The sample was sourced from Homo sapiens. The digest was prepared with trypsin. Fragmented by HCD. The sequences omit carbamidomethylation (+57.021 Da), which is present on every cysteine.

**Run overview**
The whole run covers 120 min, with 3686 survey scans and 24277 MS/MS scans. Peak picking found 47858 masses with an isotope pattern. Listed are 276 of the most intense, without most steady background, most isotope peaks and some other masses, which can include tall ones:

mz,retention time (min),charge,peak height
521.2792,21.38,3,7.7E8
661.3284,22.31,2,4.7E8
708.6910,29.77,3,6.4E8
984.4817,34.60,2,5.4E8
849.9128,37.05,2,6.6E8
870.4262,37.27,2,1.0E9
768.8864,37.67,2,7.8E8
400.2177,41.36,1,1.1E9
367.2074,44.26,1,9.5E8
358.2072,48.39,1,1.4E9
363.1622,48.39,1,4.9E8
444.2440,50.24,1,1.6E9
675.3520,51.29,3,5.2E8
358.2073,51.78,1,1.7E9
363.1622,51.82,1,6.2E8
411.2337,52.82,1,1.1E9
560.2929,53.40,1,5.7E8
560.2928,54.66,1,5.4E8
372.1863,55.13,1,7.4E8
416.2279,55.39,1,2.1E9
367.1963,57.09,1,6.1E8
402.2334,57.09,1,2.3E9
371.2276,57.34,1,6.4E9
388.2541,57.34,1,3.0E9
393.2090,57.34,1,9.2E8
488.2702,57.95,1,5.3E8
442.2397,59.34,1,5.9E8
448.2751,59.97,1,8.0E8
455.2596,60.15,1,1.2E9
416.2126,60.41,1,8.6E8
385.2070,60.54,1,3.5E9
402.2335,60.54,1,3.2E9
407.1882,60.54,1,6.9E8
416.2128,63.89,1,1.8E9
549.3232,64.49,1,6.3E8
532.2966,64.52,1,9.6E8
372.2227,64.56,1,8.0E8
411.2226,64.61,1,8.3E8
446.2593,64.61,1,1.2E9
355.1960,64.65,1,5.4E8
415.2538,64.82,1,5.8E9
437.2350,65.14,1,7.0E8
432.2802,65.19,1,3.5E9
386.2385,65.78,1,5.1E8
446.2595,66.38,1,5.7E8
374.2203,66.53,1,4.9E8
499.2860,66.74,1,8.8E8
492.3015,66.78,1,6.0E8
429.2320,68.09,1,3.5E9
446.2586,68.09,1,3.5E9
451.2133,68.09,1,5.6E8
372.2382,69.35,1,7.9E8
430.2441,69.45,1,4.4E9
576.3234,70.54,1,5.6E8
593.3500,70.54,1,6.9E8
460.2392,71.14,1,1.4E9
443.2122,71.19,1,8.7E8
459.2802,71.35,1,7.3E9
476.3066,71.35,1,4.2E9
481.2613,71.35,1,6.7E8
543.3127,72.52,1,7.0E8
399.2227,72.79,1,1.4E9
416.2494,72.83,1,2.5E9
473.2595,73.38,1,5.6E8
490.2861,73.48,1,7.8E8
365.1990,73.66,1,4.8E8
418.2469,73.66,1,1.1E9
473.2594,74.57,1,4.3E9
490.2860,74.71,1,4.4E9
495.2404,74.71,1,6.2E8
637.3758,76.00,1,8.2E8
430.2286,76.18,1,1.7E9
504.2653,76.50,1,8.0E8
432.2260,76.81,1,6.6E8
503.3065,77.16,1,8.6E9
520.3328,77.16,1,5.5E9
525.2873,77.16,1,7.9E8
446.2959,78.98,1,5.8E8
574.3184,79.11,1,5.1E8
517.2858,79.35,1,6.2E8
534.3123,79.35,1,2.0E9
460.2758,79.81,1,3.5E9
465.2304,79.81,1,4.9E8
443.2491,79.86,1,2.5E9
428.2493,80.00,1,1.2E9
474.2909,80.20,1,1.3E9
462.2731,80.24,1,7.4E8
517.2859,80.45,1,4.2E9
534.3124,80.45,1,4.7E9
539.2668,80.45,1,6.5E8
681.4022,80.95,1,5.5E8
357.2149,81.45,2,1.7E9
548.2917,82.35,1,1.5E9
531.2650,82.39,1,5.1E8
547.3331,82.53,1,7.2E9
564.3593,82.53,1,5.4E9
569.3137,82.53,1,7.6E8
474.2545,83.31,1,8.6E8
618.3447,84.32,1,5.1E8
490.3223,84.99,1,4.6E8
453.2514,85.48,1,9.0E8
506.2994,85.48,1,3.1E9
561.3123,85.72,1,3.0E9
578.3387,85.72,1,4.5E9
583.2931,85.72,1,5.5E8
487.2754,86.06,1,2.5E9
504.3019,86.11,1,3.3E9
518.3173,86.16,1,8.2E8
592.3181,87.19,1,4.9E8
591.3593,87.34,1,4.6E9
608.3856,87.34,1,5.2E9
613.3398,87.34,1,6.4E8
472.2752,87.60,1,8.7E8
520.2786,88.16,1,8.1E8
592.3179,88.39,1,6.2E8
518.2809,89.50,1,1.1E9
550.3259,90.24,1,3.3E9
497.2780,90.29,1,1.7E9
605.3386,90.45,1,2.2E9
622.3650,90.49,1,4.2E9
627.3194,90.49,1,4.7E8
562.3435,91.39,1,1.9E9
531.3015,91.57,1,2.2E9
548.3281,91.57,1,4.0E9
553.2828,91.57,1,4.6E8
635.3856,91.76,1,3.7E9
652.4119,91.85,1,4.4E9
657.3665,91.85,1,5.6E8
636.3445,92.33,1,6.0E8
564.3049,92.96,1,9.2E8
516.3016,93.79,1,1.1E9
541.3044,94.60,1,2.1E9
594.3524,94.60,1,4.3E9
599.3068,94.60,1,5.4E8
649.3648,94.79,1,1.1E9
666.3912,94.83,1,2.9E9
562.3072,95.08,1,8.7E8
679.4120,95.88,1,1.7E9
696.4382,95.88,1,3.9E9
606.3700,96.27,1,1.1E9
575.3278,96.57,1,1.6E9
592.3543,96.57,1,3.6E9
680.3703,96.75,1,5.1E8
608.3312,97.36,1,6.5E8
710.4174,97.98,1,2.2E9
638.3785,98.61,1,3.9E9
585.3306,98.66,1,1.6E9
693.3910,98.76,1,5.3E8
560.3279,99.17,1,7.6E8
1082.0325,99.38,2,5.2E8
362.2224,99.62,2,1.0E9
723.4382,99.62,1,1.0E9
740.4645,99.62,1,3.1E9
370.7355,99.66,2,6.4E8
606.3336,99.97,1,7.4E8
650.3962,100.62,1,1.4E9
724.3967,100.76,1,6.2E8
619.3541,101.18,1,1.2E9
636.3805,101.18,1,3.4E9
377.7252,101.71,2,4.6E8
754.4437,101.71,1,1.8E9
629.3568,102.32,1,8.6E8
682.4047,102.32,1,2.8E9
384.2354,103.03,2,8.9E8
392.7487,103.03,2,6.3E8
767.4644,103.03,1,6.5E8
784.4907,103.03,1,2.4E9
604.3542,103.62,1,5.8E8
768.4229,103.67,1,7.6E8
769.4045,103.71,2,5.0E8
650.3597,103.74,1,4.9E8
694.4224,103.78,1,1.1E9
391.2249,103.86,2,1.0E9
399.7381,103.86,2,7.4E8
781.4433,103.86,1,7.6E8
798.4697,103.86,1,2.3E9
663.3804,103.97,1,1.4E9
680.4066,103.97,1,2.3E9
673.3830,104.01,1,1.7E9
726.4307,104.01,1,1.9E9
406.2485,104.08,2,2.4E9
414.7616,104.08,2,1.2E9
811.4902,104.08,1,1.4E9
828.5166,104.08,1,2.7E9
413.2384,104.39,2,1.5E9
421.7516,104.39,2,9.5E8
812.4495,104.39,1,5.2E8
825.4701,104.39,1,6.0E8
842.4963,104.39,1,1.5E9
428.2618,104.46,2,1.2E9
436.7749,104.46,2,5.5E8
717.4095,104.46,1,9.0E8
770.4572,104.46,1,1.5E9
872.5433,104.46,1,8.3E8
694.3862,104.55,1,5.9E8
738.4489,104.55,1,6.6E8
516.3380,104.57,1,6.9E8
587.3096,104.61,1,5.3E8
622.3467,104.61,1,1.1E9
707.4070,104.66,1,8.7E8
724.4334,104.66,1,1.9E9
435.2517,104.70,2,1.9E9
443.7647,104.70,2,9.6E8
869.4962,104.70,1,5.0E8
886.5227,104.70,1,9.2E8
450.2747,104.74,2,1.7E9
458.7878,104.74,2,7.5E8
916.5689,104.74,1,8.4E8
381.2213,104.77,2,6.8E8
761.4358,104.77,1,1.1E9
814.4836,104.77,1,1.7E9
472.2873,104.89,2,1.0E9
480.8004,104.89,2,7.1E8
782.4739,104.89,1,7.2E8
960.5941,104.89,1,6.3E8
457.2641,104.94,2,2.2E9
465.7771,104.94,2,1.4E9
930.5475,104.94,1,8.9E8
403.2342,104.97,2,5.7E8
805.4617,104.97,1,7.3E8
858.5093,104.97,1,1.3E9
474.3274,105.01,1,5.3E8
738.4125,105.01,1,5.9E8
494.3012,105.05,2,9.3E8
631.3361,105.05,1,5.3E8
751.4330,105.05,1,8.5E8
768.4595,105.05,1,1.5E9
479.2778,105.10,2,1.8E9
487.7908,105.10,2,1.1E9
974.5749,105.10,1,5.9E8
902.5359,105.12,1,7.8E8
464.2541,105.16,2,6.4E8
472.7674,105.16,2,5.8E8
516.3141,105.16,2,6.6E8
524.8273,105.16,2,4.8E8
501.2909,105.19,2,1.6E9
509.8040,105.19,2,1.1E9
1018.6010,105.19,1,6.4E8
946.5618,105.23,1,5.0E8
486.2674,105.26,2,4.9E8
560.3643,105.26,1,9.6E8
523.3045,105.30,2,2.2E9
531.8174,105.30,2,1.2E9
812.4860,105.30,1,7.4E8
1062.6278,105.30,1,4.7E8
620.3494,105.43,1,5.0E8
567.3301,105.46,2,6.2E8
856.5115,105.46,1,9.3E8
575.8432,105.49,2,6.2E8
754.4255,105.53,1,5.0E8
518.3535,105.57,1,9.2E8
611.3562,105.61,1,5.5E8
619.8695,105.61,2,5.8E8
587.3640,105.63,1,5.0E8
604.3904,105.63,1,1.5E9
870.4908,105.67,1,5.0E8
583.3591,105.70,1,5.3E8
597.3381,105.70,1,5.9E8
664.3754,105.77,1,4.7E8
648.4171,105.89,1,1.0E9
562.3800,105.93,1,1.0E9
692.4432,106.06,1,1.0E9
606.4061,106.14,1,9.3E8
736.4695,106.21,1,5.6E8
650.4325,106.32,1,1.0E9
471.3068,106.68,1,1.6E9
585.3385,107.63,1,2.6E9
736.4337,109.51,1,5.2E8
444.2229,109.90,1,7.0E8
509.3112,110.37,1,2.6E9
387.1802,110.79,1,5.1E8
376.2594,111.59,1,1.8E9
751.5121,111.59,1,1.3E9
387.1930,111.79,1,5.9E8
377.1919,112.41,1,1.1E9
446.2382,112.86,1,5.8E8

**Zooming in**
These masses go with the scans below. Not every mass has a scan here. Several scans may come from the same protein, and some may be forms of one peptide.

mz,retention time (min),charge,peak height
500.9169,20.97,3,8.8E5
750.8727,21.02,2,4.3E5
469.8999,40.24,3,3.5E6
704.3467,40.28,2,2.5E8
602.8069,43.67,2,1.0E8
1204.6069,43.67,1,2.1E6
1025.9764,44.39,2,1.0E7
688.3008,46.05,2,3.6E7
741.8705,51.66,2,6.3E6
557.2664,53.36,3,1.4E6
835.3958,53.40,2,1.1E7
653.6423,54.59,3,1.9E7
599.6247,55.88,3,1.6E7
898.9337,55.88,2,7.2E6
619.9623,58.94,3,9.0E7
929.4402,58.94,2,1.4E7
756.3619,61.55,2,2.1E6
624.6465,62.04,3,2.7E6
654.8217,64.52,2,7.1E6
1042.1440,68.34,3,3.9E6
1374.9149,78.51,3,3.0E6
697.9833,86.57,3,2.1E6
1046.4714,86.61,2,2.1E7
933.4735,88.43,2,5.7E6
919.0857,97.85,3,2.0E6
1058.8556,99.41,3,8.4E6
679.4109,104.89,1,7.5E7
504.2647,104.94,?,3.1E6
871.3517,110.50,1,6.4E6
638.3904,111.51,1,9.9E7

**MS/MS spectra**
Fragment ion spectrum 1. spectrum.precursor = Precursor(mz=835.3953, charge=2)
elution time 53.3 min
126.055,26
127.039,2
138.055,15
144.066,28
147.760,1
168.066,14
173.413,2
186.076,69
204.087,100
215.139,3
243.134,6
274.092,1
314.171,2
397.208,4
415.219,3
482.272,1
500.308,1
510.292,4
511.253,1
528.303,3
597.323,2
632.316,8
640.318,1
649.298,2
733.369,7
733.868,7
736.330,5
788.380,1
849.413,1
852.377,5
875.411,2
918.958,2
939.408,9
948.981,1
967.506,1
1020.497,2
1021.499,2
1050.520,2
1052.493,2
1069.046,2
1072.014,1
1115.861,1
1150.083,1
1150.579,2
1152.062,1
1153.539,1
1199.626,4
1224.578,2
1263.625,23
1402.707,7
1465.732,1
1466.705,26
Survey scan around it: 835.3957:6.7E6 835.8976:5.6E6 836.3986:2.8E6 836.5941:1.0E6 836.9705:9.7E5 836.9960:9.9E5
Ranked matches:
1. LEATISPETM[+15.9949]R plus O-linked sugar of composition HexNAc2 (+406.159 Da), site not determined (prob. 90%)
Assigned peaks:
126.055,26 unassigned
127.039,2 unassigned
138.055,15 oxonium HexNAc fragment
144.066,28 oxonium HexNAc fragment
147.760,1 unassigned
168.066,14 oxonium HexNAc-2H2O
173.413,2 unassigned
186.076,69 oxonium HexNAc-H2O
204.087,100 oxonium HexNAc
215.139,3 a2+
243.134,6 b2+
274.092,1 unassigned
314.171,2 b3+
397.208,4 b4-H2O+
415.219,3 b4+
482.272,1 unassigned
500.308,1 a5+
510.292,4 b5-H2O+
511.253,1 y9++
528.303,3 b5+
597.323,2 b6-H2O+
632.316,8 Y0++
640.318,1 unassigned
649.298,2 y5+
733.369,7 unassigned
733.868,7 unassigned
736.330,5 y6+
788.380,1 unassigned
849.413,1 y7+
852.377,5 unassigned
875.411,2 unassigned
918.958,2 unassigned
939.408,9 unassigned
948.981,1 unassigned
967.506,1 unassigned
1020.497,2 unassigned
1021.499,2 y9+
1050.520,2 unassigned
1052.493,2 unassigned
1069.046,2 unassigned
1072.014,1 unassigned
1115.861,1 unassigned
1150.083,1 unassigned
1150.579,2 unassigned
1152.062,1 unassigned
1153.539,1 unassigned
1199.626,4 unassigned
1224.578,2 unassigned
1263.625,23 Y0+
1402.707,7 unassigned
1465.732,1 unassigned
1466.705,26 Y1+

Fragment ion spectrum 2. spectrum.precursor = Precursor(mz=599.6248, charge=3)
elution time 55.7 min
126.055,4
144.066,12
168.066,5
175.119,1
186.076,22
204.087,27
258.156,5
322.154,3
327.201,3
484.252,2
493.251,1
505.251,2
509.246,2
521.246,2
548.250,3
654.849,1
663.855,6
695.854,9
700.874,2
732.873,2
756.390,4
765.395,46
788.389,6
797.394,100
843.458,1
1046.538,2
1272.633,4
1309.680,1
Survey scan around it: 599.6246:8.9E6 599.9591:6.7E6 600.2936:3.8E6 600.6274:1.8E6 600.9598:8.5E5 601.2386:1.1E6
Ranked matches:
1. ERT[+203.0794]ET[+203.0794]LIPEM[+15.9949]R (prob. 30%)
2. none of these (prob. 70%)
Assigned peaks:
126.055,4 unassigned
144.066,12 unassigned
168.066,5 unassigned
175.119,1 y1+
186.076,22 unassigned
204.087,27 unassigned
258.156,5 a2+
322.154,3 y2+
327.201,3 unassigned
484.252,2 y4-CH4SO+
493.251,1 unassigned
505.251,2 unassigned
509.246,2 unassigned
521.246,2 unassigned
548.250,3 y4+
654.849,1 unassigned
663.855,6 unassigned
695.854,9 unassigned
700.874,2 unassigned
732.873,2 unassigned
756.390,4 unassigned
765.395,46 unassigned
788.389,6 unassigned
797.394,100 unassigned
843.458,1 unassigned
1046.538,2 unassigned
1272.633,4 unassigned
1309.680,1 unassigned

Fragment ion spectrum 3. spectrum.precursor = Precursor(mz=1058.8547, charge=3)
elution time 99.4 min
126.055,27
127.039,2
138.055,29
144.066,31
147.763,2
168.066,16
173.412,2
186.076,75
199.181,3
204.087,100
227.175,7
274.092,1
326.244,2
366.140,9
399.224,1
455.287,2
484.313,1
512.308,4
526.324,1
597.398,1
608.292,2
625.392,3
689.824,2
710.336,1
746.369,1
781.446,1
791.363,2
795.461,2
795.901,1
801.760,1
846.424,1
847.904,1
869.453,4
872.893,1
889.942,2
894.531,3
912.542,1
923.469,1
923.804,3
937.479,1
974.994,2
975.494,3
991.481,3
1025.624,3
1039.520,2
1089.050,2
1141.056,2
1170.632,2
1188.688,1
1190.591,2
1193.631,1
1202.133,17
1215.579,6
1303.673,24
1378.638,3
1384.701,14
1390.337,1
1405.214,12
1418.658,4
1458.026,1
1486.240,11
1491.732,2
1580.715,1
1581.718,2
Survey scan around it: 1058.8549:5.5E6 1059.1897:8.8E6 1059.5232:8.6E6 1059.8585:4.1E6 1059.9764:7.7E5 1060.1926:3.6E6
Ranked matches:
1. ILVEGISTVIYPSLQTEM[+15.9949]THR and O-linked sugar of composition HexNAc3Hex1 (+771.291 Da), position not fixed by the fragments (prob. 90%)
Assigned peaks:
126.055,27 unassigned
127.039,2 unassigned
138.055,29 oxonium HexNAc fragment
144.066,31 oxonium HexNAc fragment
147.763,2 unassigned
168.066,16 oxonium HexNAc-2H2O
173.412,2 unassigned
186.076,75 oxonium HexNAc-H2O
199.181,3 a2+
204.087,100 oxonium HexNAc
227.175,7 b2+
274.092,1 unassigned
326.244,2 b3+
366.140,9 oxonium HexHexNAc
399.224,1 internal LVEG
455.287,2 b4+
484.313,1 a5+
512.308,4 b5+
526.324,1 unassigned
597.398,1 a6+
608.292,2 y10++
625.392,3 b6+
689.824,2 y11++
710.336,1 unassigned
746.369,1 y12++
781.446,1 unassigned
791.363,2 unassigned
795.461,2 b8-H2O+
795.901,1 y13++
801.760,1 Y0+++
846.424,1 y14++
847.904,1 unassigned
869.453,4 Y1+++
872.893,1 unassigned
889.942,2 y15++
894.531,3 b9-H2O+
912.542,1 b9+
923.469,1 unassigned
923.804,3 unassigned
937.479,1 y16-H2O++
974.994,2 y17++
975.494,3 y17++ M+1
991.481,3 unassigned
1025.624,3 b10+
1039.520,2 y18++
1089.050,2 y19++
1141.056,2 unassigned
1170.632,2 unassigned
1188.688,1 b11+
1190.591,2 unassigned
1193.631,1 unassigned
1202.133,17 Y0++
1215.579,6 y10+
1303.673,24 Y1++
1378.638,3 y11+
1384.701,14 unassigned
1390.337,1 unassigned
1405.214,12 unassigned
1418.658,4 unassigned
1458.026,1 unassigned
1486.240,11 unassigned
1491.732,2 y12+
1580.715,1 unassigned
1581.718,2 unassigned

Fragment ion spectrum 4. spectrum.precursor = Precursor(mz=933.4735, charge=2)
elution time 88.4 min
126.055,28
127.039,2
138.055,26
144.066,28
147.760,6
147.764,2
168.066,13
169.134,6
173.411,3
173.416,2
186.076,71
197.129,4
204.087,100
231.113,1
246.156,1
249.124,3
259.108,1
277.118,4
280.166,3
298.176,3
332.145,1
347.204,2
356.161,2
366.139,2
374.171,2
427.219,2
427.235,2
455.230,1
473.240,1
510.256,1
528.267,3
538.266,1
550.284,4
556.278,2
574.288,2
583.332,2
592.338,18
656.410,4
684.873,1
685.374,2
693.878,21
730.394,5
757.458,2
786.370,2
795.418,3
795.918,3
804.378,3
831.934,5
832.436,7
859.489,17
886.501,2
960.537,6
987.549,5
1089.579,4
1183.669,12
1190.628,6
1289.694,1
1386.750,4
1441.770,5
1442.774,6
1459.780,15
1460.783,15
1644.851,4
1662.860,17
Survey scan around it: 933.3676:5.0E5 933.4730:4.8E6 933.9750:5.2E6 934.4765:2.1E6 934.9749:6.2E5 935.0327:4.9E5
Ranked matches:
1. EFPVT[+203.0794]ETPLVT[+203.0794]AR (prob. 25%)
2. EFPVT[+203.0794]ET[+203.0794]PLVTAR (prob. 10%)
3. none of these (prob. 65%)
These differ only in where the modification sits.
Assigned peaks for the leading candidate:
126.055,28 unassigned
127.039,2 unassigned
138.055,26 unassigned
144.066,28 unassigned
147.760,6 unassigned
147.764,2 unassigned
168.066,13 unassigned
169.134,6 unassigned
173.411,3 unassigned
173.416,2 unassigned
186.076,71 unassigned
197.129,4 unassigned
204.087,100 unassigned
231.113,1 unassigned
246.156,1 y2+
249.124,3 a2+
259.108,1 b2-H2O+
277.118,4 b2+
280.166,3 unassigned
298.176,3 unassigned
332.145,1 unassigned
347.204,2 unassigned
356.161,2 b3-H2O+
366.139,2 unassigned
374.171,2 b3+
427.219,2 unassigned
427.235,2 unassigned
455.230,1 b4-H2O+
473.240,1 b4+
510.256,1 unassigned
528.267,3 unassigned
538.266,1 unassigned
550.284,4 y3+
556.278,2 unassigned
574.288,2 unassigned
583.332,2 unassigned
592.338,18 unassigned
656.410,4 unassigned
684.873,1 unassigned
685.374,2 unassigned
693.878,21 unassigned
730.394,5 unassigned
757.458,2 unassigned
786.370,2 unassigned
795.418,3 y11++
795.918,3 y11++ M+1
804.378,3 unassigned
831.934,5 unassigned
832.436,7 unassigned
859.489,17 y6+
886.501,2 unassigned
960.537,6 y7+
987.549,5 unassigned
1089.579,4 y8+
1183.669,12 unassigned
1190.628,6 unassigned
1289.694,1 unassigned
1386.750,4 unassigned
1441.770,5 unassigned
1442.774,6 unassigned
1459.780,15 unassigned
1460.783,15 unassigned
1644.851,4 unassigned
1662.860,17 unassigned

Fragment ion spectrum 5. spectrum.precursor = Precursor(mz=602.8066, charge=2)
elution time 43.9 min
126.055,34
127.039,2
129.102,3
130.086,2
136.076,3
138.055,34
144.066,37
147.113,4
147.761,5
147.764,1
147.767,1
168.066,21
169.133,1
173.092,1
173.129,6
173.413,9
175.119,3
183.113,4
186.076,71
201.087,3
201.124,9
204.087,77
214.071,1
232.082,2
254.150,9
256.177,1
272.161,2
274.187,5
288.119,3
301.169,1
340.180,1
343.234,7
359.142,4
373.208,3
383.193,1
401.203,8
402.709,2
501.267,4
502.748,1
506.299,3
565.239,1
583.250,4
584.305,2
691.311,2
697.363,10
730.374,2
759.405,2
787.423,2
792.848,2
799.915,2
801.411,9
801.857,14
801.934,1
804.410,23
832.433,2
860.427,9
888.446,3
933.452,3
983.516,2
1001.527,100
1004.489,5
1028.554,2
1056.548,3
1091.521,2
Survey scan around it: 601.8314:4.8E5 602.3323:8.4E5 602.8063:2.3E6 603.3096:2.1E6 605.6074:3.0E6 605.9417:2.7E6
Ranked matches:
1. LSAEPTEVR with O-linked sugar of composition HexNAc1 (+203.079 Da); the site is not settled (prob. 90%)
Assigned peaks:
126.055,34 unassigned
127.039,2 unassigned
129.102,3 unassigned
130.086,2 unassigned
136.076,3 unassigned
138.055,34 oxonium HexNAc fragment
144.066,37 oxonium HexNAc fragment
147.113,4 unassigned
147.761,5 unassigned
147.764,1 unassigned
147.767,1 unassigned
168.066,21 oxonium HexNAc-2H2O
169.133,1 unassigned
173.092,1 internal AE-CO
173.129,6 a2+
173.413,9 unassigned
175.119,3 y1+
183.113,4 b2-H2O+
186.076,71 oxonium HexNAc-H2O
201.087,3 internal AE
201.124,9 b2+
204.087,77 oxonium HexNAc
214.071,1 unassigned
232.082,2 unassigned
254.150,9 b3-H2O+
256.177,1 y2-H2O+
272.161,2 b3+
274.187,5 y2+
288.119,3 internal SAE
301.169,1 y5++
340.180,1 unassigned
343.234,7 unassigned
359.142,4 unassigned
373.208,3 a4+
383.193,1 b4-H2O+
401.203,8 b4+
402.709,2 unassigned
501.267,4 Y0++
502.748,1 unassigned
506.299,3 unassigned
565.239,1 unassigned
583.250,4 unassigned
584.305,2 y5-NH3+
691.311,2 unassigned
697.363,10 unassigned
730.374,2 y6+
759.405,2 unassigned
787.423,2 unassigned
792.848,2 unassigned
799.915,2 unassigned
801.411,9 y7+
801.857,14 unassigned
801.934,1 unassigned
804.410,23 unassigned
832.433,2 unassigned
860.427,9 unassigned
888.446,3 y8+
933.452,3 unassigned
983.516,2 unassigned
1001.527,100 Y0+
1004.489,5 unassigned
1028.554,2 unassigned
1056.548,3 unassigned
1091.521,2 unassigned

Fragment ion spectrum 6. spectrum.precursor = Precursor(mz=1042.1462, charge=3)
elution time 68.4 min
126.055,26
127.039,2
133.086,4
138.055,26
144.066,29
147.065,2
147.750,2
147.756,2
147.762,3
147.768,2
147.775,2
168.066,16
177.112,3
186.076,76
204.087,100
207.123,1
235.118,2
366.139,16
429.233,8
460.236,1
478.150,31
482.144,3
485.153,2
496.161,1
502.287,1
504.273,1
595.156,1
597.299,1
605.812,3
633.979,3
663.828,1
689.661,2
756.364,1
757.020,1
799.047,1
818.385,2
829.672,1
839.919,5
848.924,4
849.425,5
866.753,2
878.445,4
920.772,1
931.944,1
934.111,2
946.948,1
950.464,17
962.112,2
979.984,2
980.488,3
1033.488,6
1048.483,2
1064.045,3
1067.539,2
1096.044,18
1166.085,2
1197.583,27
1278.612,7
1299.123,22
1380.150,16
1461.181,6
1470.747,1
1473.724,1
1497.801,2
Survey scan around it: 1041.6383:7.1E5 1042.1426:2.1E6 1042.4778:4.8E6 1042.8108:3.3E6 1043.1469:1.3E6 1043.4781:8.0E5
Ranked matches: no peptide assigned

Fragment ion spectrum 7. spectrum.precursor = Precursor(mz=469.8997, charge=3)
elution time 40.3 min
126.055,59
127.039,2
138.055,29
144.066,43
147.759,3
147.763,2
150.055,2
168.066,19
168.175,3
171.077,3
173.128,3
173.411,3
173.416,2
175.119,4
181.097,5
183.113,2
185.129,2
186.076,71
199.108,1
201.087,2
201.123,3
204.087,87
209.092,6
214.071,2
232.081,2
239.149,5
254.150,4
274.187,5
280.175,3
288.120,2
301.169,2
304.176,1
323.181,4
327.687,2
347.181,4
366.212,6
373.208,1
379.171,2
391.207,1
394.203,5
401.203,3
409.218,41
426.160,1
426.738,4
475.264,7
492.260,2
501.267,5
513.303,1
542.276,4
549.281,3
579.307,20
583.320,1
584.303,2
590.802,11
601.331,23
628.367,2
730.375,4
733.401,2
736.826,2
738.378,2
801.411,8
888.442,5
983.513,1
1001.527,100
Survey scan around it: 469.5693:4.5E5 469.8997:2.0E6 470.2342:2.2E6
Ranked matches:
1. LSAEPTEVR plus O-linked sugar of composition HexNAc2 (+406.159 Da), site not determined (prob. 90%)
Assigned peaks:
126.055,59 unassigned
127.039,2 unassigned
138.055,29 oxonium HexNAc fragment
144.066,43 oxonium HexNAc fragment
147.759,3 unassigned
147.763,2 unassigned
150.055,2 unassigned
168.066,19 oxonium HexNAc-2H2O
168.175,3 unassigned
171.077,3 unassigned
173.128,3 a2+
173.411,3 unassigned
173.416,2 unassigned
175.119,4 y1+
181.097,5 internal PT-H2O
183.113,2 b2-H2O+
185.129,2 unassigned
186.076,71 oxonium HexNAc-H2O
199.108,1 internal PT
201.087,2 internal AE
201.123,3 b2+
204.087,87 oxonium HexNAc
209.092,6 unassigned
214.071,2 unassigned
232.081,2 unassigned
239.149,5 unassigned
254.150,4 b3-H2O+
274.187,5 y2+
280.175,3 unassigned
288.120,2 internal SAE
301.169,2 y5++
304.176,1 unassigned
323.181,4 unassigned
327.687,2 unassigned
347.181,4 unassigned
366.212,6 unassigned
373.208,1 a4+
379.171,2 unassigned
391.207,1 unassigned
394.203,5 unassigned
401.203,3 b4+
409.218,41 unassigned
426.160,1 unassigned
426.738,4 unassigned
475.264,7 unassigned
492.260,2 unassigned
501.267,5 Y0++
513.303,1 unassigned
542.276,4 unassigned
549.281,3 unassigned
579.307,20 unassigned
583.320,1 y5-H2O+
584.303,2 y5-NH3+
590.802,11 unassigned
601.331,23 y5+
628.367,2 unassigned
730.375,4 y6+
733.401,2 unassigned
736.826,2 unassigned
738.378,2 unassigned
801.411,8 y7+
888.442,5 y8+
983.513,1 unassigned
1001.527,100 Y0+

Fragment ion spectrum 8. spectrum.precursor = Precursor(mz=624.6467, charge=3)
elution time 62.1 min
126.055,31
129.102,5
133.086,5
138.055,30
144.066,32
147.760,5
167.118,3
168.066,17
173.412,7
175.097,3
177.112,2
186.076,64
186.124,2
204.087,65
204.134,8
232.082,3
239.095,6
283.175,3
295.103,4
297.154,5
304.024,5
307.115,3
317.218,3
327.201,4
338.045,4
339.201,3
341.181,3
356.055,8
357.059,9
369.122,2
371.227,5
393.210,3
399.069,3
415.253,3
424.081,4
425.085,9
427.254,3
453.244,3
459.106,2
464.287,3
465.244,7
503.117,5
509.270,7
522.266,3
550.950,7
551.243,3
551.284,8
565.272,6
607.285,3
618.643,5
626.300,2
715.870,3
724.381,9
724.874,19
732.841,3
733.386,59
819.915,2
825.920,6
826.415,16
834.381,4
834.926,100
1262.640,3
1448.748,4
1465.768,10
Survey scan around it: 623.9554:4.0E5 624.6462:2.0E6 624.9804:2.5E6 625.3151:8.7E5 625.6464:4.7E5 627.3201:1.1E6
Ranked matches: not identified

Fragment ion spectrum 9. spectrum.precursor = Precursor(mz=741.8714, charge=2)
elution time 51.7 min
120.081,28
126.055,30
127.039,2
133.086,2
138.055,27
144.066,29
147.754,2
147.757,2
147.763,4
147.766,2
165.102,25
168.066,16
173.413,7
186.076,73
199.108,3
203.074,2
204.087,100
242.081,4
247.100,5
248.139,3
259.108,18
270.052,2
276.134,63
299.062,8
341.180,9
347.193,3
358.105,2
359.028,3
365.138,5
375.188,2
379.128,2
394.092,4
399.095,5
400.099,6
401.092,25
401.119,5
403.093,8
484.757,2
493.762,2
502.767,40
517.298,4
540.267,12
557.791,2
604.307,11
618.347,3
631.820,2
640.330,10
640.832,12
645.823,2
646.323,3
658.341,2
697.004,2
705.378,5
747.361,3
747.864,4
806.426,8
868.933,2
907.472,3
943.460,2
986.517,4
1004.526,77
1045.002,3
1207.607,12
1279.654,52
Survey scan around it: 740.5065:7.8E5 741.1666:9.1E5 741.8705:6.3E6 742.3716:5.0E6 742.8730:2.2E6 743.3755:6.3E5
Ranked matches:
1. FQPTTSTGIAEK with O-linked sugar of composition HexNAc1 (+203.079 Da) (unlocalised) (prob. 90%)
Assigned peaks:
120.081,28 F immonium
126.055,30 unassigned
127.039,2 unassigned
133.086,2 unassigned
138.055,27 oxonium HexNAc fragment
144.066,29 oxonium HexNAc fragment
147.754,2 unassigned
147.757,2 unassigned
147.763,4 unassigned
147.766,2 unassigned
165.102,25 unassigned
168.066,16 oxonium HexNAc-2H2O
173.413,7 unassigned
186.076,73 oxonium HexNAc-H2O
199.108,3 internal PT
203.074,2 unassigned
204.087,100 oxonium HexNAc
242.081,4 unassigned
247.100,5 unassigned
248.139,3 a2+
259.108,18 b2-NH3+
270.052,2 unassigned
276.134,63 b2+
299.062,8 unassigned
341.180,9 unassigned
347.193,3 y3+
358.105,2 unassigned
359.028,3 unassigned
365.138,5 unassigned
375.188,2 unassigned
379.128,2 unassigned
394.092,4 unassigned
399.095,5 unassigned
400.099,6 unassigned
401.092,25 unassigned
401.119,5 unassigned
403.093,8 unassigned
484.757,2 unassigned
493.762,2 y10-H2O++
502.767,40 y10++
517.298,4 y5+
540.267,12 unassigned
557.791,2 y11-H2O++
604.307,11 unassigned
618.347,3 y6+
631.820,2 unassigned
640.330,10 Y0++
640.832,12 Y0++ M+1
645.823,2 unassigned
646.323,3 unassigned
658.341,2 unassigned
697.004,2 unassigned
705.378,5 y7+
747.361,3 unassigned
747.864,4 unassigned
806.426,8 y8+
868.933,2 unassigned
907.472,3 y9+
943.460,2 unassigned
986.517,4 y10-H2O+
1004.526,77 y10+
1045.002,3 unassigned
1207.607,12 unassigned
1279.654,52 Y0+

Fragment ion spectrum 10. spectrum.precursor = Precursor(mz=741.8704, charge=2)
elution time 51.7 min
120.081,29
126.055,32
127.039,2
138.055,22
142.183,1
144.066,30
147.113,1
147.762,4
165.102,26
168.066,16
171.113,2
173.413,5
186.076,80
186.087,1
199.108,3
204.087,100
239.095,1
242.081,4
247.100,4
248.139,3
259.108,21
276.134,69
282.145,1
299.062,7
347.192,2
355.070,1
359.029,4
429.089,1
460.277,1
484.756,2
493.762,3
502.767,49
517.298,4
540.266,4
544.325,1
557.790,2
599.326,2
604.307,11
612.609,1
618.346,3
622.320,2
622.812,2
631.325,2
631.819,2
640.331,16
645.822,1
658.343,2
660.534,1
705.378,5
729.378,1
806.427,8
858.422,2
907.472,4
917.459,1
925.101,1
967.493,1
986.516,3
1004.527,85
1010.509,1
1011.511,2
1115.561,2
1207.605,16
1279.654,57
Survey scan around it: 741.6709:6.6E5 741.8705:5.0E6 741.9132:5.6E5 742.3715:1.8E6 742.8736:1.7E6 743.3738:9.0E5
Ranked matches:
1. FQPTTSTGIAEK + O-linked sugar of composition HexNAc1 (+203.079 Da) (site open) (prob. 90%)
Assigned peaks:
120.081,29 F immonium
126.055,32 unassigned
127.039,2 unassigned
138.055,22 oxonium HexNAc fragment
142.183,1 unassigned
144.066,30 oxonium HexNAc fragment
147.113,1 y1+
147.762,4 unassigned
165.102,26 unassigned
168.066,16 oxonium HexNAc-2H2O
171.113,2 internal GI
173.413,5 unassigned
186.076,80 oxonium HexNAc-H2O
186.087,1 unassigned
199.108,3 internal PT
204.087,100 oxonium HexNAc
239.095,1 unassigned
242.081,4 unassigned
247.100,4 unassigned
248.139,3 a2+
259.108,21 b2-NH3+
276.134,69 b2+
282.145,1 unassigned
299.062,7 unassigned
347.192,2 y3+
355.070,1 unassigned
359.029,4 unassigned
429.089,1 unassigned
460.277,1 y4+
484.756,2 unassigned
493.762,3 y10-H2O++
502.767,49 y10++
517.298,4 y5+
540.266,4 unassigned
544.325,1 unassigned
557.790,2 y11-H2O++
599.326,2 unassigned
604.307,11 unassigned
612.609,1 unassigned
618.346,3 y6+
622.320,2 unassigned
622.812,2 unassigned
631.325,2 unassigned
631.819,2 unassigned
640.331,16 Y0++
645.822,1 unassigned
658.343,2 unassigned
660.534,1 unassigned
705.378,5 y7+
729.378,1 unassigned
806.427,8 y8+
858.422,2 unassigned
907.472,4 y9+
917.459,1 unassigned
925.101,1 unassigned
967.493,1 unassigned
986.516,3 y10-H2O+
1004.527,85 y10+
1010.509,1 unassigned
1011.511,2 unassigned
1115.561,2 y11-NH3+
1207.605,16 unassigned
1279.654,57 Y0+

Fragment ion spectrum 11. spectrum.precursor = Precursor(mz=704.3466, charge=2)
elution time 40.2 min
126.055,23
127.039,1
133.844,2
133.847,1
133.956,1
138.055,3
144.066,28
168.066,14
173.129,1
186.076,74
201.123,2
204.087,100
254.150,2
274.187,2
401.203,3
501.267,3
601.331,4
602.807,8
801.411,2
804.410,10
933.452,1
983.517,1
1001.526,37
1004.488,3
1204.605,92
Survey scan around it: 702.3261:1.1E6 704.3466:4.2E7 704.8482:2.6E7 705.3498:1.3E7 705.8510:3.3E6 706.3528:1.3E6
Ranked matches:
1. LS[+203.0794]AEPT[+203.0794]EVR (prob. 40%)
2. none of these (prob. 60%)
Assigned peaks:
126.055,23 unassigned
127.039,1 unassigned
133.844,2 unassigned
133.847,1 unassigned
133.956,1 unassigned
138.055,3 unassigned
144.066,28 unassigned
168.066,14 unassigned
173.129,1 unassigned
186.076,74 unassigned
201.123,2 unassigned
204.087,100 unassigned
254.150,2 unassigned
274.187,2 y2+
401.203,3 unassigned
501.267,3 unassigned
601.331,4 unassigned
602.807,8 unassigned
801.411,2 unassigned
804.410,10 y5+
933.452,1 y6+
983.517,1 unassigned
1001.526,37 unassigned
1004.488,3 y7+
1204.605,92 unassigned

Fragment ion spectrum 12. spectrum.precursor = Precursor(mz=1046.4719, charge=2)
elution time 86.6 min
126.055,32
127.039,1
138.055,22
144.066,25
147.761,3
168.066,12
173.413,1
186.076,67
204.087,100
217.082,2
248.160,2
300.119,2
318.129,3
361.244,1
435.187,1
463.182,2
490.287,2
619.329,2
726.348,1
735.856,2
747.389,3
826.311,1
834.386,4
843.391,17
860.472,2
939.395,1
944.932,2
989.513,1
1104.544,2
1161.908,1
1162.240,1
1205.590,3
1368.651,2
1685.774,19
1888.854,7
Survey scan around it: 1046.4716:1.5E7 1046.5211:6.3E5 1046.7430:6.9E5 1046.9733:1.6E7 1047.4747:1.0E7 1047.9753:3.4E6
Ranked matches:
1. TDTYTDEIQEEITK and O-linked sugar of composition HexNAc2 (+406.159 Da), position not fixed by the fragments (prob. 90%)
Assigned peaks:
126.055,32 unassigned
127.039,1 unassigned
138.055,22 oxonium HexNAc fragment
144.066,25 oxonium HexNAc fragment
147.761,3 unassigned
168.066,12 oxonium HexNAc-2H2O
173.413,1 unassigned
186.076,67 oxonium HexNAc-H2O
204.087,100 oxonium HexNAc
217.082,2 b2+
248.160,2 y2+
300.119,2 b3-H2O+
318.129,3 b3+
361.244,1 y3+
435.187,1 unassigned
463.182,2 b4-H2O+
490.287,2 y4+
619.329,2 y5+
726.348,1 y12-H2O++
735.856,2 unassigned
747.389,3 y6+
826.311,1 b7+
834.386,4 unassigned
843.391,17 Y0++
860.472,2 y7+
939.395,1 b8+
944.932,2 Y1++
989.513,1 y8+
1104.544,2 y9+
1161.908,1 unassigned
1162.240,1 unassigned
1205.590,3 y10+
1368.651,2 y11+
1685.774,19 Y0+
1888.854,7 Y1+

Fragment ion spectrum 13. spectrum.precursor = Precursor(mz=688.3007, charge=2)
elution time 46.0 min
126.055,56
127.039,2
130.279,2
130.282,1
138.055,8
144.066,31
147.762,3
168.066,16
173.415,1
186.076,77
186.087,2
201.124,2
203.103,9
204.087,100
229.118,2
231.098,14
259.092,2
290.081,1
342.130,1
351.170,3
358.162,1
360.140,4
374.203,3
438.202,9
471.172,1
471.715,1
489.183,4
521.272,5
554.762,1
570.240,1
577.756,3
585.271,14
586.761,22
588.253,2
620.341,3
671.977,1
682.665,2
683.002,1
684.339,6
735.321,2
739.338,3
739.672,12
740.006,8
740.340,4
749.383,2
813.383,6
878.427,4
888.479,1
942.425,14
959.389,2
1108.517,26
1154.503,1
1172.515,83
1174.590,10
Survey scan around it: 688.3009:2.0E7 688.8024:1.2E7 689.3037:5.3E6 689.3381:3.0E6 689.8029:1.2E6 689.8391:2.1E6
Ranked matches:
1. TEEEVFSGM[+15.9949]K + O-linked sugar of composition HexNAc1 (+203.079 Da) (site open) (prob. 90%)
Assigned peaks:
126.055,56 unassigned
127.039,2 unassigned
130.279,2 unassigned
130.282,1 unassigned
138.055,8 oxonium HexNAc fragment
144.066,31 oxonium HexNAc fragment
147.762,3 unassigned
168.066,16 oxonium HexNAc-2H2O
173.415,1 unassigned
186.076,77 oxonium HexNAc-H2O
186.087,2 unassigned
201.124,2 internal EV-CO
203.103,9 a2+
204.087,100 oxonium HexNAc
229.118,2 internal EV
231.098,14 b2+
259.092,2 internal EE
290.081,1 unassigned
342.130,1 b3-H2O+
351.170,3 y3+
358.162,1 internal EEV
360.140,4 b3+
374.203,3 y4-CH4SO+
438.202,9 y4+
471.172,1 b4-H2O+
471.715,1 y8++
489.183,4 b4+
521.272,5 y5-CH4SO+
554.762,1 unassigned
570.240,1 b5-H2O+
577.756,3 unassigned
585.271,14 y5+
586.761,22 Y0++
588.253,2 b5+
620.341,3 y6-CH4SO+
671.977,1 unassigned
682.665,2 unassigned
683.002,1 unassigned
684.339,6 y6+
735.321,2 b6+
739.338,3 unassigned
739.672,12 unassigned
740.006,8 unassigned
740.340,4 unassigned
749.383,2 y7-CH4SO+
813.383,6 y7+
878.427,4 y8-CH4SO+
888.479,1 unassigned
942.425,14 y8+
959.389,2 unassigned
1108.517,26 unassigned
1154.503,1 unassigned
1172.515,83 Y0+
1174.590,10 unassigned

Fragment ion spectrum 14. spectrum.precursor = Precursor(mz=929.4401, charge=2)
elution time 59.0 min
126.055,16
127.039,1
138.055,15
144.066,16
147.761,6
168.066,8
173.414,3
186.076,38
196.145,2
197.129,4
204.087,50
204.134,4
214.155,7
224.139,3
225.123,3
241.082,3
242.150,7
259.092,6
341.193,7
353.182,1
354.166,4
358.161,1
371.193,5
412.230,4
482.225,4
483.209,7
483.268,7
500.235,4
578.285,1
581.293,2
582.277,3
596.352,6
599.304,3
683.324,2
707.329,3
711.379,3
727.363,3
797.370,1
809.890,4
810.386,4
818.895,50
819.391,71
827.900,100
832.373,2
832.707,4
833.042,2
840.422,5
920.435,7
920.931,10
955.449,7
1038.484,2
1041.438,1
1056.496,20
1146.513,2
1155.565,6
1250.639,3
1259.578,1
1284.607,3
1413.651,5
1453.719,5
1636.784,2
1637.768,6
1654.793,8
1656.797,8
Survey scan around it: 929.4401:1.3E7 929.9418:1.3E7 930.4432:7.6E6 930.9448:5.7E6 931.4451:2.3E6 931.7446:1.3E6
Ranked matches:
1. QLEEVT[+203.0794]DEDIAAHGK (prob. 90%)
Assigned peaks:
126.055,16 unassigned
127.039,1 unassigned
138.055,15 oxonium HexNAc fragment
144.066,16 oxonium HexNAc fragment
147.761,6 unassigned
168.066,8 oxonium HexNAc-2H2O
173.414,3 unassigned
186.076,38 oxonium HexNAc-H2O
196.145,2 unassigned
197.129,4 unassigned
204.087,50 oxonium HexNAc
204.134,4 y2+
214.155,7 a2+
224.139,3 b2-H2O+
225.123,3 b2-NH3+
241.082,3 internal EE-H2O
242.150,7 b2+
259.092,6 internal EE
341.193,7 y3+
353.182,1 b3-H2O+
354.166,4 b3-NH3+
358.161,1 internal EEV
371.193,5 b3+
412.230,4 y4+
482.225,4 b4-H2O+
483.209,7 b4-NH3+
483.268,7 y5+
500.235,4 b4+
578.285,1 y11++
581.293,2 b5-H2O+
582.277,3 b5-NH3+
596.352,6 y6+
599.304,3 b5+
683.324,2 b6-NH3+
707.329,3 y13++
711.379,3 y7+
727.363,3 unassigned
797.370,1 b7-H2O+
809.890,4 unassigned
810.386,4 unassigned
818.895,50 unassigned
819.391,71 unassigned
827.900,100 Y0++
832.373,2 unassigned
832.707,4 unassigned
833.042,2 unassigned
840.422,5 y8+
920.435,7 unassigned
920.931,10 unassigned
955.449,7 y9+
1038.484,2 y10-H2O+
1041.438,1 b9-H2O+
1056.496,20 y10+
1146.513,2 unassigned
1155.565,6 y11+
1250.639,3 unassigned
1259.578,1 unassigned
1284.607,3 y12+
1413.651,5 y13+
1453.719,5 unassigned
1636.784,2 unassigned
1637.768,6 unassigned
1654.793,8 Y0+
1656.797,8 unassigned

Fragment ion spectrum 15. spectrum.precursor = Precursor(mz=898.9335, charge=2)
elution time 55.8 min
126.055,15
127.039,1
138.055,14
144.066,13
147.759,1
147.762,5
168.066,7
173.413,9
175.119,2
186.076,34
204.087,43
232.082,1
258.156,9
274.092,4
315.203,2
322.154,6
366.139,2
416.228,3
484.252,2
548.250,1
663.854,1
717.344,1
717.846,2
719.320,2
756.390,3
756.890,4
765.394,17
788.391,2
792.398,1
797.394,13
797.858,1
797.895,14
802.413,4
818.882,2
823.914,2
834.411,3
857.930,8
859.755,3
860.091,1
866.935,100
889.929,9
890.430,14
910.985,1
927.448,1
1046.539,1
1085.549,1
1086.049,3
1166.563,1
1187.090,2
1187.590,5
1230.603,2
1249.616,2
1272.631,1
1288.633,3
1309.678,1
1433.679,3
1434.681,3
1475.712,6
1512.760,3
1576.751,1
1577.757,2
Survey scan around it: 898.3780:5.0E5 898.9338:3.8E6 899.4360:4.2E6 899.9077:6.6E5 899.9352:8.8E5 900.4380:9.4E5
Ranked matches:
1. ERT[+203.0794]ET[+203.0794]LIPEM[+15.9949]R (prob. 35%)
2. none of these (prob. 65%)
Assigned peaks:
126.055,15 unassigned
127.039,1 unassigned
138.055,14 unassigned
144.066,13 unassigned
147.759,1 unassigned
147.762,5 unassigned
168.066,7 unassigned
173.413,9 unassigned
175.119,2 y1+
186.076,34 unassigned
204.087,43 unassigned
232.082,1 unassigned
258.156,9 a2+
274.092,4 unassigned
315.203,2 unassigned
322.154,6 y2+
366.139,2 unassigned
416.228,3 unassigned
484.252,2 y4-CH4SO+
548.250,1 y4+
663.854,1 unassigned
717.344,1 unassigned
717.846,2 unassigned
719.320,2 b4+
756.390,3 unassigned
756.890,4 unassigned
765.394,17 unassigned
788.391,2 unassigned
792.398,1 unassigned
797.394,13 unassigned
797.858,1 unassigned
797.895,14 unassigned
802.413,4 y10-CH4SO++
818.882,2 unassigned
823.914,2 unassigned
834.411,3 y10++
857.930,8 unassigned
859.755,3 unassigned
860.091,1 unassigned
866.935,100 precursor-CH4SO++
889.929,9 precursor-H2O++
890.430,14 precursor-H2O++ M+1
910.985,1 unassigned
927.448,1 unassigned
1046.539,1 unassigned
1085.549,1 unassigned
1086.049,3 unassigned
1166.563,1 unassigned
1187.090,2 unassigned
1187.590,5 unassigned
1230.603,2 unassigned
1249.616,2 b7+
1272.631,1 unassigned
1288.633,3 unassigned
1309.678,1 unassigned
1433.679,3 unassigned
1434.681,3 unassigned
1475.712,6 b9+
1512.760,3 unassigned
1576.751,1 unassigned
1577.757,2 unassigned

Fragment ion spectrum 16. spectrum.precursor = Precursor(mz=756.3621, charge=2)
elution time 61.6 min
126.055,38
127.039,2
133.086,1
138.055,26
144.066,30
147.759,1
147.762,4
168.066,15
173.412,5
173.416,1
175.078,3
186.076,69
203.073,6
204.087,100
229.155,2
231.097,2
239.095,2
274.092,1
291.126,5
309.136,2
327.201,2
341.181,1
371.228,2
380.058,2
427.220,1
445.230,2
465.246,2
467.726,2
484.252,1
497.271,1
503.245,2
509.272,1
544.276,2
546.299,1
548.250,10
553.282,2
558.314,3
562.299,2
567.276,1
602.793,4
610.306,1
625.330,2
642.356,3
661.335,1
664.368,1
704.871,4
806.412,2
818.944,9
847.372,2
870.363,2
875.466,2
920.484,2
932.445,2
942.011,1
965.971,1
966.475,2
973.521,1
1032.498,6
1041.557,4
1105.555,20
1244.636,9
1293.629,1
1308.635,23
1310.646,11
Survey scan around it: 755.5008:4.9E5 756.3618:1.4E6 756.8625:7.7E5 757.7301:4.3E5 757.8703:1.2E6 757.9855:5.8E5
Ranked matches: no confident match

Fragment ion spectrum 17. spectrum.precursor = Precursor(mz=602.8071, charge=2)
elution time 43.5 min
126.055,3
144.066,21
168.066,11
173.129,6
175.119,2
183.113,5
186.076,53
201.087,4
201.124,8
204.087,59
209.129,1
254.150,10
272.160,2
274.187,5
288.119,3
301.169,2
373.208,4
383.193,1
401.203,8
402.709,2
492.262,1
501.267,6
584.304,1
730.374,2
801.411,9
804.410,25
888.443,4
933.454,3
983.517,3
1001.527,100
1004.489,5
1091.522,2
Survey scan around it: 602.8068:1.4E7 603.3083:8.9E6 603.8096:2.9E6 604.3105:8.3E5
Ranked matches:
1. LSAEPT[+203.0794]EVR (prob. 85%)
2. none of these (prob. 15%)
Assigned peaks:
126.055,3 unassigned
144.066,21 unassigned
168.066,11 unassigned
173.129,6 a2+
175.119,2 y1+
183.113,5 b2-H2O+
186.076,53 unassigned
201.087,4 unassigned
201.124,8 b2+
204.087,59 unassigned
209.129,1 unassigned
254.150,10 b3-H2O+
272.160,2 b3+
274.187,5 y2+
288.119,3 internal SAE
301.169,2 unassigned
373.208,4 a4+
383.193,1 b4-H2O+
401.203,8 b4+
402.709,2 y5++
492.262,1 unassigned
501.267,6 unassigned
584.304,1 unassigned
730.374,2 unassigned
801.411,9 unassigned
804.410,25 y5+
888.443,4 unassigned
933.454,3 y6+
983.517,3 unassigned
1001.527,100 unassigned
1004.489,5 y7+
1091.522,2 y8+

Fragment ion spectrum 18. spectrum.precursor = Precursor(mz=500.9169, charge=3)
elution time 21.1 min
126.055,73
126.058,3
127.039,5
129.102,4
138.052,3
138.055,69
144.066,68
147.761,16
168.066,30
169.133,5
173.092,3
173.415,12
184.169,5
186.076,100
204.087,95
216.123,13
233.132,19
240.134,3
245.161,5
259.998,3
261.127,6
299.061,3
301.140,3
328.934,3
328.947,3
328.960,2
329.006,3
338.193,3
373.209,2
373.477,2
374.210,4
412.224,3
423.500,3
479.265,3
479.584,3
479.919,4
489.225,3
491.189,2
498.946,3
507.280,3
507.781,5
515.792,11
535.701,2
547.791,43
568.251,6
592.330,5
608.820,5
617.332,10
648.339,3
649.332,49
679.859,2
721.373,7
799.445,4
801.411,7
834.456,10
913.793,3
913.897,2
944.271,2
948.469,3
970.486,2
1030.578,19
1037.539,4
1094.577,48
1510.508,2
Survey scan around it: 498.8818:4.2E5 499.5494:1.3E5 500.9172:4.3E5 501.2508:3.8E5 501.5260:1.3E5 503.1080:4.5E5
Ranked matches:
1. M[+15.9949]ILESKTEK plus O-linked sugar of composition HexNAc2 (+406.159 Da), site not determined (prob. 90%)
Assigned peaks:
126.055,73 unassigned
126.058,3 unassigned
127.039,5 unassigned
129.102,4 y1-H2O+
138.052,3 unassigned
138.055,69 oxonium HexNAc fragment
144.066,68 oxonium HexNAc fragment
147.761,16 unassigned
168.066,30 oxonium HexNAc-2H2O
169.133,5 unassigned
173.092,3 unassigned
173.415,12 unassigned
184.169,5 unassigned
186.076,100 oxonium HexNAc-H2O
204.087,95 oxonium HexNAc
216.123,13 unassigned
233.132,19 a2+
240.134,3 unassigned
245.161,5 unassigned
259.998,3 unassigned
261.127,6 b2+
299.061,3 unassigned
301.140,3 unassigned
328.934,3 unassigned
328.947,3 unassigned
328.960,2 unassigned
329.006,3 unassigned
338.193,3 unassigned
373.209,2 unassigned
373.477,2 unassigned
374.210,4 b3+
412.224,3 unassigned
423.500,3 unassigned
479.265,3 unassigned
479.584,3 precursor-CH4SO+++
479.919,4 precursor-CH4SO+++ M+1
489.225,3 unassigned
491.189,2 unassigned
498.946,3 unassigned
507.280,3 unassigned
507.781,5 unassigned
515.792,11 unassigned
535.701,2 unassigned
547.791,43 Y0++
568.251,6 unassigned
592.330,5 y5+
608.820,5 unassigned
617.332,10 unassigned
648.339,3 unassigned
649.332,49 Y1++
679.859,2 unassigned
721.373,7 y6+
799.445,4 unassigned
801.411,7 b7-H2O+
834.456,10 y7+
913.793,3 unassigned
913.897,2 unassigned
944.271,2 unassigned
948.469,3 b8+
970.486,2 unassigned
1030.578,19 unassigned
1037.539,4 unassigned
1094.577,48 Y0+
1510.508,2 unassigned

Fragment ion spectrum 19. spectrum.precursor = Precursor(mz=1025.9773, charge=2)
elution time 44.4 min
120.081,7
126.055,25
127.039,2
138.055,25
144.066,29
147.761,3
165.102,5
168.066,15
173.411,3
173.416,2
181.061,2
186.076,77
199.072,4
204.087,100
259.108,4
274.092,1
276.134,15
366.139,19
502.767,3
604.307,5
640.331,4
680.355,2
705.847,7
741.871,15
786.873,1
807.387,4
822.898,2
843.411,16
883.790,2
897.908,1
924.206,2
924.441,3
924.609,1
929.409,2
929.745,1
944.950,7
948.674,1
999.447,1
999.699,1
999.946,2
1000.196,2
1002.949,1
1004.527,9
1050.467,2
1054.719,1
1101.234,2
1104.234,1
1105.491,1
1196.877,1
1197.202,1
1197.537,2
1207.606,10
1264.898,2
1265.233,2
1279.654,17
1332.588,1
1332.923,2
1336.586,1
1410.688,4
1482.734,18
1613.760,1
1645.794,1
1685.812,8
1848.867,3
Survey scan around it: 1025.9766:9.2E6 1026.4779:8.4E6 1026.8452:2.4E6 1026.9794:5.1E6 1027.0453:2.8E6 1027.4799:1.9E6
Ranked matches: not identified

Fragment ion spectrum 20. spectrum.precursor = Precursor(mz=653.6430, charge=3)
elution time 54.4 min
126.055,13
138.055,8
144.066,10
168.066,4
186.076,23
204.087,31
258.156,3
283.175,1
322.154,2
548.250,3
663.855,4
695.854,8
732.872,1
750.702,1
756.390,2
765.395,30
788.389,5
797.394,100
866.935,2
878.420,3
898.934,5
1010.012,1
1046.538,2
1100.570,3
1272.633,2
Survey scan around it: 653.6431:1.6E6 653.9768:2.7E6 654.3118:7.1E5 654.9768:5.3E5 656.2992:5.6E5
Ranked matches: not identified

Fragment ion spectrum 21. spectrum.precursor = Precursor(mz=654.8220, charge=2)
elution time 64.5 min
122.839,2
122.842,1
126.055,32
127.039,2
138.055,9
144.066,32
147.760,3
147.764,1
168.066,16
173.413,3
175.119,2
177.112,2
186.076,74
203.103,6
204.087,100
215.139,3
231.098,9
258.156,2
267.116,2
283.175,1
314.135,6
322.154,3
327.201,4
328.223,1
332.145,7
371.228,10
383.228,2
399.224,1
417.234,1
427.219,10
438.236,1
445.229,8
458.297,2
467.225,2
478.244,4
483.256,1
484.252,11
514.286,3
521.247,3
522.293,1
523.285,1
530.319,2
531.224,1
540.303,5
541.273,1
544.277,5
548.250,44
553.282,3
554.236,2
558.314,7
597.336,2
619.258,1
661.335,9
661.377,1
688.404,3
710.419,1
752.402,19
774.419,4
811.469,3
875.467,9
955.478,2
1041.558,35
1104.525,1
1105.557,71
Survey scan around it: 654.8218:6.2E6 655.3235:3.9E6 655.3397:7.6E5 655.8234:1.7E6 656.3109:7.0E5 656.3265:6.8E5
Ranked matches:
1. TETLIPEM[+15.9949]R plus O-linked sugar of composition HexNAc1 (+203.079 Da), site not determined (prob. 90%)
Assigned peaks:
122.839,2 unassigned
122.842,1 unassigned
126.055,32 unassigned
127.039,2 unassigned
138.055,9 oxonium HexNAc fragment
144.066,32 oxonium HexNAc fragment
147.760,3 unassigned
147.764,1 unassigned
168.066,16 oxonium HexNAc-2H2O
173.413,3 unassigned
175.119,2 y1+
177.112,2 unassigned
186.076,74 oxonium HexNAc-H2O
203.103,6 a2+
204.087,100 oxonium HexNAc
215.139,3 internal TL
231.098,9 b2+
258.156,2 y2-CH4SO+
267.116,2 unassigned
283.175,1 unassigned
314.135,6 b3-H2O+
322.154,3 y2+
327.201,4 unassigned
328.223,1 internal TLI
332.145,7 b3+
371.228,10 unassigned
383.228,2 unassigned
399.224,1 unassigned
417.234,1 a4+
427.219,10 b4-H2O+
438.236,1 y7++
445.229,8 b4+
458.297,2 unassigned
467.225,2 unassigned
478.244,4 unassigned
483.256,1 unassigned
484.252,11 y4-CH4SO+
514.286,3 unassigned
521.247,3 unassigned
522.293,1 unassigned
523.285,1 unassigned
530.319,2 a5+
531.224,1 y4-NH3+
540.303,5 b5-H2O+
541.273,1 unassigned
544.277,5 unassigned
548.250,44 y4+
553.282,3 Y0++
554.236,2 unassigned
558.314,7 b5+
597.336,2 y5-CH4SO+
619.258,1 unassigned
661.335,9 y5+
661.377,1 unassigned
688.404,3 unassigned
710.419,1 y6-CH4SO+
752.402,19 unassigned
774.419,4 y6+
811.469,3 y7-CH4SO+
875.467,9 y7+
955.478,2 unassigned
1041.558,35 unassigned
1104.525,1 unassigned
1105.557,71 Y0+

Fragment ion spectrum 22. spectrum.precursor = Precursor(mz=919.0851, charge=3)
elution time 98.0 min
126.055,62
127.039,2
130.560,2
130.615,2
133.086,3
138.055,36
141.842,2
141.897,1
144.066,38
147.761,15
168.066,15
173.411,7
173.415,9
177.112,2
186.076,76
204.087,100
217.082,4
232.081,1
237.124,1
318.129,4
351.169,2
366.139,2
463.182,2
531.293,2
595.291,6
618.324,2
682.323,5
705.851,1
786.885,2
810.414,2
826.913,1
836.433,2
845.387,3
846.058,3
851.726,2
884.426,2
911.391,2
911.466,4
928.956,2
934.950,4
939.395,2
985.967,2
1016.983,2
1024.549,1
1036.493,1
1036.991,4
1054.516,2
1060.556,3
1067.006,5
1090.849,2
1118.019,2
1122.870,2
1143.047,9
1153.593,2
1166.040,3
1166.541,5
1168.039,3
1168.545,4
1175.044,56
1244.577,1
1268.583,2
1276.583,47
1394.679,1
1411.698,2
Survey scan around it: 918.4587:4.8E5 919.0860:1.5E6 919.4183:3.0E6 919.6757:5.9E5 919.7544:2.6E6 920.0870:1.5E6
Ranked matches:
1. TDT[+203.0794]YT[+203.0794]DEIQEEITKSPFM[+15.9949]GK (prob. 25%)
2. T[+203.0794]DTYT[+203.0794]DEIQEEITKSPFM[+15.9949]GK (prob. 10%)
3. none of these (prob. 65%)
These differ only in where the modification sits.
Assigned peaks for the leading candidate:
126.055,62 unassigned
127.039,2 unassigned
130.560,2 unassigned
130.615,2 unassigned
133.086,3 unassigned
138.055,36 unassigned
141.842,2 unassigned
141.897,1 unassigned
144.066,38 unassigned
147.761,15 unassigned
168.066,15 unassigned
173.411,7 unassigned
173.415,9 unassigned
177.112,2 unassigned
186.076,76 unassigned
204.087,100 unassigned
217.082,4 b2+
232.081,1 unassigned
237.124,1 unassigned
318.129,4 unassigned
351.169,2 y3+
366.139,2 unassigned
463.182,2 unassigned
531.293,2 y5-CH4SO+
595.291,6 y5+
618.324,2 y6-CH4SO+
682.323,5 y6+
705.851,1 y12++
786.885,2 unassigned
810.414,2 y7+
826.913,1 y14++
836.433,2 unassigned
845.387,3 unassigned
846.058,3 unassigned
851.726,2 unassigned
884.426,2 y15++
911.391,2 unassigned
911.466,4 y8+
928.956,2 unassigned
934.950,4 unassigned
939.395,2 unassigned
985.967,2 unassigned
1016.983,2 unassigned
1024.549,1 y9+
1036.493,1 y16++
1036.991,4 unassigned
1054.516,2 unassigned
1060.556,3 unassigned
1067.006,5 unassigned
1090.849,2 unassigned
1118.019,2 y17++
1122.870,2 unassigned
1143.047,9 unassigned
1153.593,2 y10+
1166.040,3 unassigned
1166.541,5 unassigned
1168.039,3 unassigned
1168.545,4 unassigned
1175.044,56 unassigned
1244.577,1 unassigned
1268.583,2 unassigned
1276.583,47 unassigned
1394.679,1 unassigned
1411.698,2 unassigned

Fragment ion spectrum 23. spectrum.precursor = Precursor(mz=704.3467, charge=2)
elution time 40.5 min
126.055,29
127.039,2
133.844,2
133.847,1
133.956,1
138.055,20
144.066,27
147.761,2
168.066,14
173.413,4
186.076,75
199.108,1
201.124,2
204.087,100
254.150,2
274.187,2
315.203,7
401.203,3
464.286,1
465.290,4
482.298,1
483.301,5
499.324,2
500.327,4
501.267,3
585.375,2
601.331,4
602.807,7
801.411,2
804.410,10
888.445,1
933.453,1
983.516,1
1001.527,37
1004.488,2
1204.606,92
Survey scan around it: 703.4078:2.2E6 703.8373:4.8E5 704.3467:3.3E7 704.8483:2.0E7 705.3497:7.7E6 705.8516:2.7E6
Ranked matches:
1. LSAEPTEVR + O-linked sugar of composition HexNAc2 (+406.159 Da) (site open) (prob. 90%)
Assigned peaks:
126.055,29 unassigned
127.039,2 unassigned
133.844,2 unassigned
133.847,1 unassigned
133.956,1 unassigned
138.055,20 oxonium HexNAc fragment
144.066,27 oxonium HexNAc fragment
147.761,2 unassigned
168.066,14 oxonium HexNAc-2H2O
173.413,4 unassigned
186.076,75 oxonium HexNAc-H2O
199.108,1 internal PT
201.124,2 b2+
204.087,100 oxonium HexNAc
254.150,2 b3-H2O+
274.187,2 y2+
315.203,7 unassigned
401.203,3 b4+
464.286,1 unassigned
465.290,4 unassigned
482.298,1 unassigned
483.301,5 unassigned
499.324,2 unassigned
500.327,4 unassigned
501.267,3 Y0++
585.375,2 unassigned
601.331,4 y5+
602.807,7 Y1++
801.411,2 y7+
804.410,10 unassigned
888.445,1 y8+
933.453,1 unassigned
983.516,1 unassigned
1001.527,37 Y0+
1004.488,2 unassigned
1204.606,92 Y1+

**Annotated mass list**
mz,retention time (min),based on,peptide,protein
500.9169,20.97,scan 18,"M[+15.9949]ILESKTEK plus O-linked sugar of composition HexNAc2 (+406.159 Da), site not determined",VCAN
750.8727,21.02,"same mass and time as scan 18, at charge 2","M[+15.9949]ILESKTEK and O-linked sugar of composition HexNAc2 (+406.159 Da), position not fixed by the fragments",VCAN
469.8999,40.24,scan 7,"LSAEPTEVR and O-linked sugar of composition HexNAc2 (+406.159 Da), position not fixed by the fragments",VCAN
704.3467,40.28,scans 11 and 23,"LSAEPTEVR and O-linked sugar of composition HexNAc2 (+406.159 Da), position not fixed by the fragments",VCAN
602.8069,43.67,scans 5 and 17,"LSAEPTEVR and O-linked sugar of composition HexNAc1 (+203.079 Da), position not fixed by the fragments",VCAN
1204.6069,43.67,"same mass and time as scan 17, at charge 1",LSAEPT[+203.0794]EVR,VCAN
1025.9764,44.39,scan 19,unlabelled,-
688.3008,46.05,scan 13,"TEEEVFSGM[+15.9949]K and O-linked sugar of composition HexNAc1 (+203.079 Da), position not fixed by the fragments",VCAN
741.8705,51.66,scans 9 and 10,"FQPTTSTGIAEK, carrying O-linked sugar of composition HexNAc1 (+203.079 Da) at an undetermined site",VCAN
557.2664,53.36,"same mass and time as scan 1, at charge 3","LEATISPETM[+15.9949]R plus O-linked sugar of composition HexNAc2 (+406.159 Da), site not determined",VCAN
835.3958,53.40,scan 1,LEATISPETM[+15.9949]R with O-linked sugar of composition HexNAc2 (+406.159 Da); the site is not settled,VCAN
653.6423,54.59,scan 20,unlabelled,-
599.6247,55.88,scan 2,ERT[+203.0794]ET[+203.0794]LIPEM[+15.9949]R (only a guess),"VCAN, if the peptide is right"
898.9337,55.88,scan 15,ERT[+203.0794]ET[+203.0794]LIPEM[+15.9949]R (only a guess),"VCAN, if the peptide is right"
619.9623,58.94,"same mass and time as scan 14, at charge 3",QLEEVT[+203.0794]DEDIAAHGK,VCAN
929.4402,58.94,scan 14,QLEEVT[+203.0794]DEDIAAHGK,VCAN
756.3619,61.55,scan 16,unlabelled,-
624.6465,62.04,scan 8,unlabelled,-
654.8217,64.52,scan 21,"TETLIPEM[+15.9949]R, carrying O-linked sugar of composition HexNAc1 (+203.079 Da) at an undetermined site",VCAN
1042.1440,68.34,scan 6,unlabelled,-
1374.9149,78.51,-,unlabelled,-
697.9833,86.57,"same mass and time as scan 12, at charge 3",TDTYTDEIQEEITK with O-linked sugar of composition HexNAc2 (+406.159 Da); the site is not settled,VCAN
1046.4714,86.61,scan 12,"TDTYTDEIQEEITK and O-linked sugar of composition HexNAc2 (+406.159 Da), position not fixed by the fragments",VCAN
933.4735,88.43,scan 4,EFPVT[+203.0794]ETPLVT[+203.0794]AR (only a guess),"VCAN, if the peptide is right"
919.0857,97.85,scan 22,TDT[+203.0794]YT[+203.0794]DEIQEEITKSPFM[+15.9949]GK (only a guess),"VCAN, if the peptide is right"
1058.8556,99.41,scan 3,ILVEGISTVIYPSLQTEM[+15.9949]THR with O-linked sugar of composition HexNAc3Hex1 (+771.291 Da) (unlocalised),VCAN
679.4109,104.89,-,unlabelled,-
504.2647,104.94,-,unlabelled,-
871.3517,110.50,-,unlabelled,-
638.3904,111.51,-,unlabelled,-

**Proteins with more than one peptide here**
- Scans 1, 3, 5, 7, 9, 10, 12, 13, 14, 17, 18, 21 and 23: 9 peptides of Versican core protein (VCAN, P13611). These scans cover residues 525-533, 663-683, 687-709, 716-725, 756-764, 864-878, 883-894 and 1012-1022 of its 3396 residues. Scans 2, 4, 11, 15 and 22 may belong here too.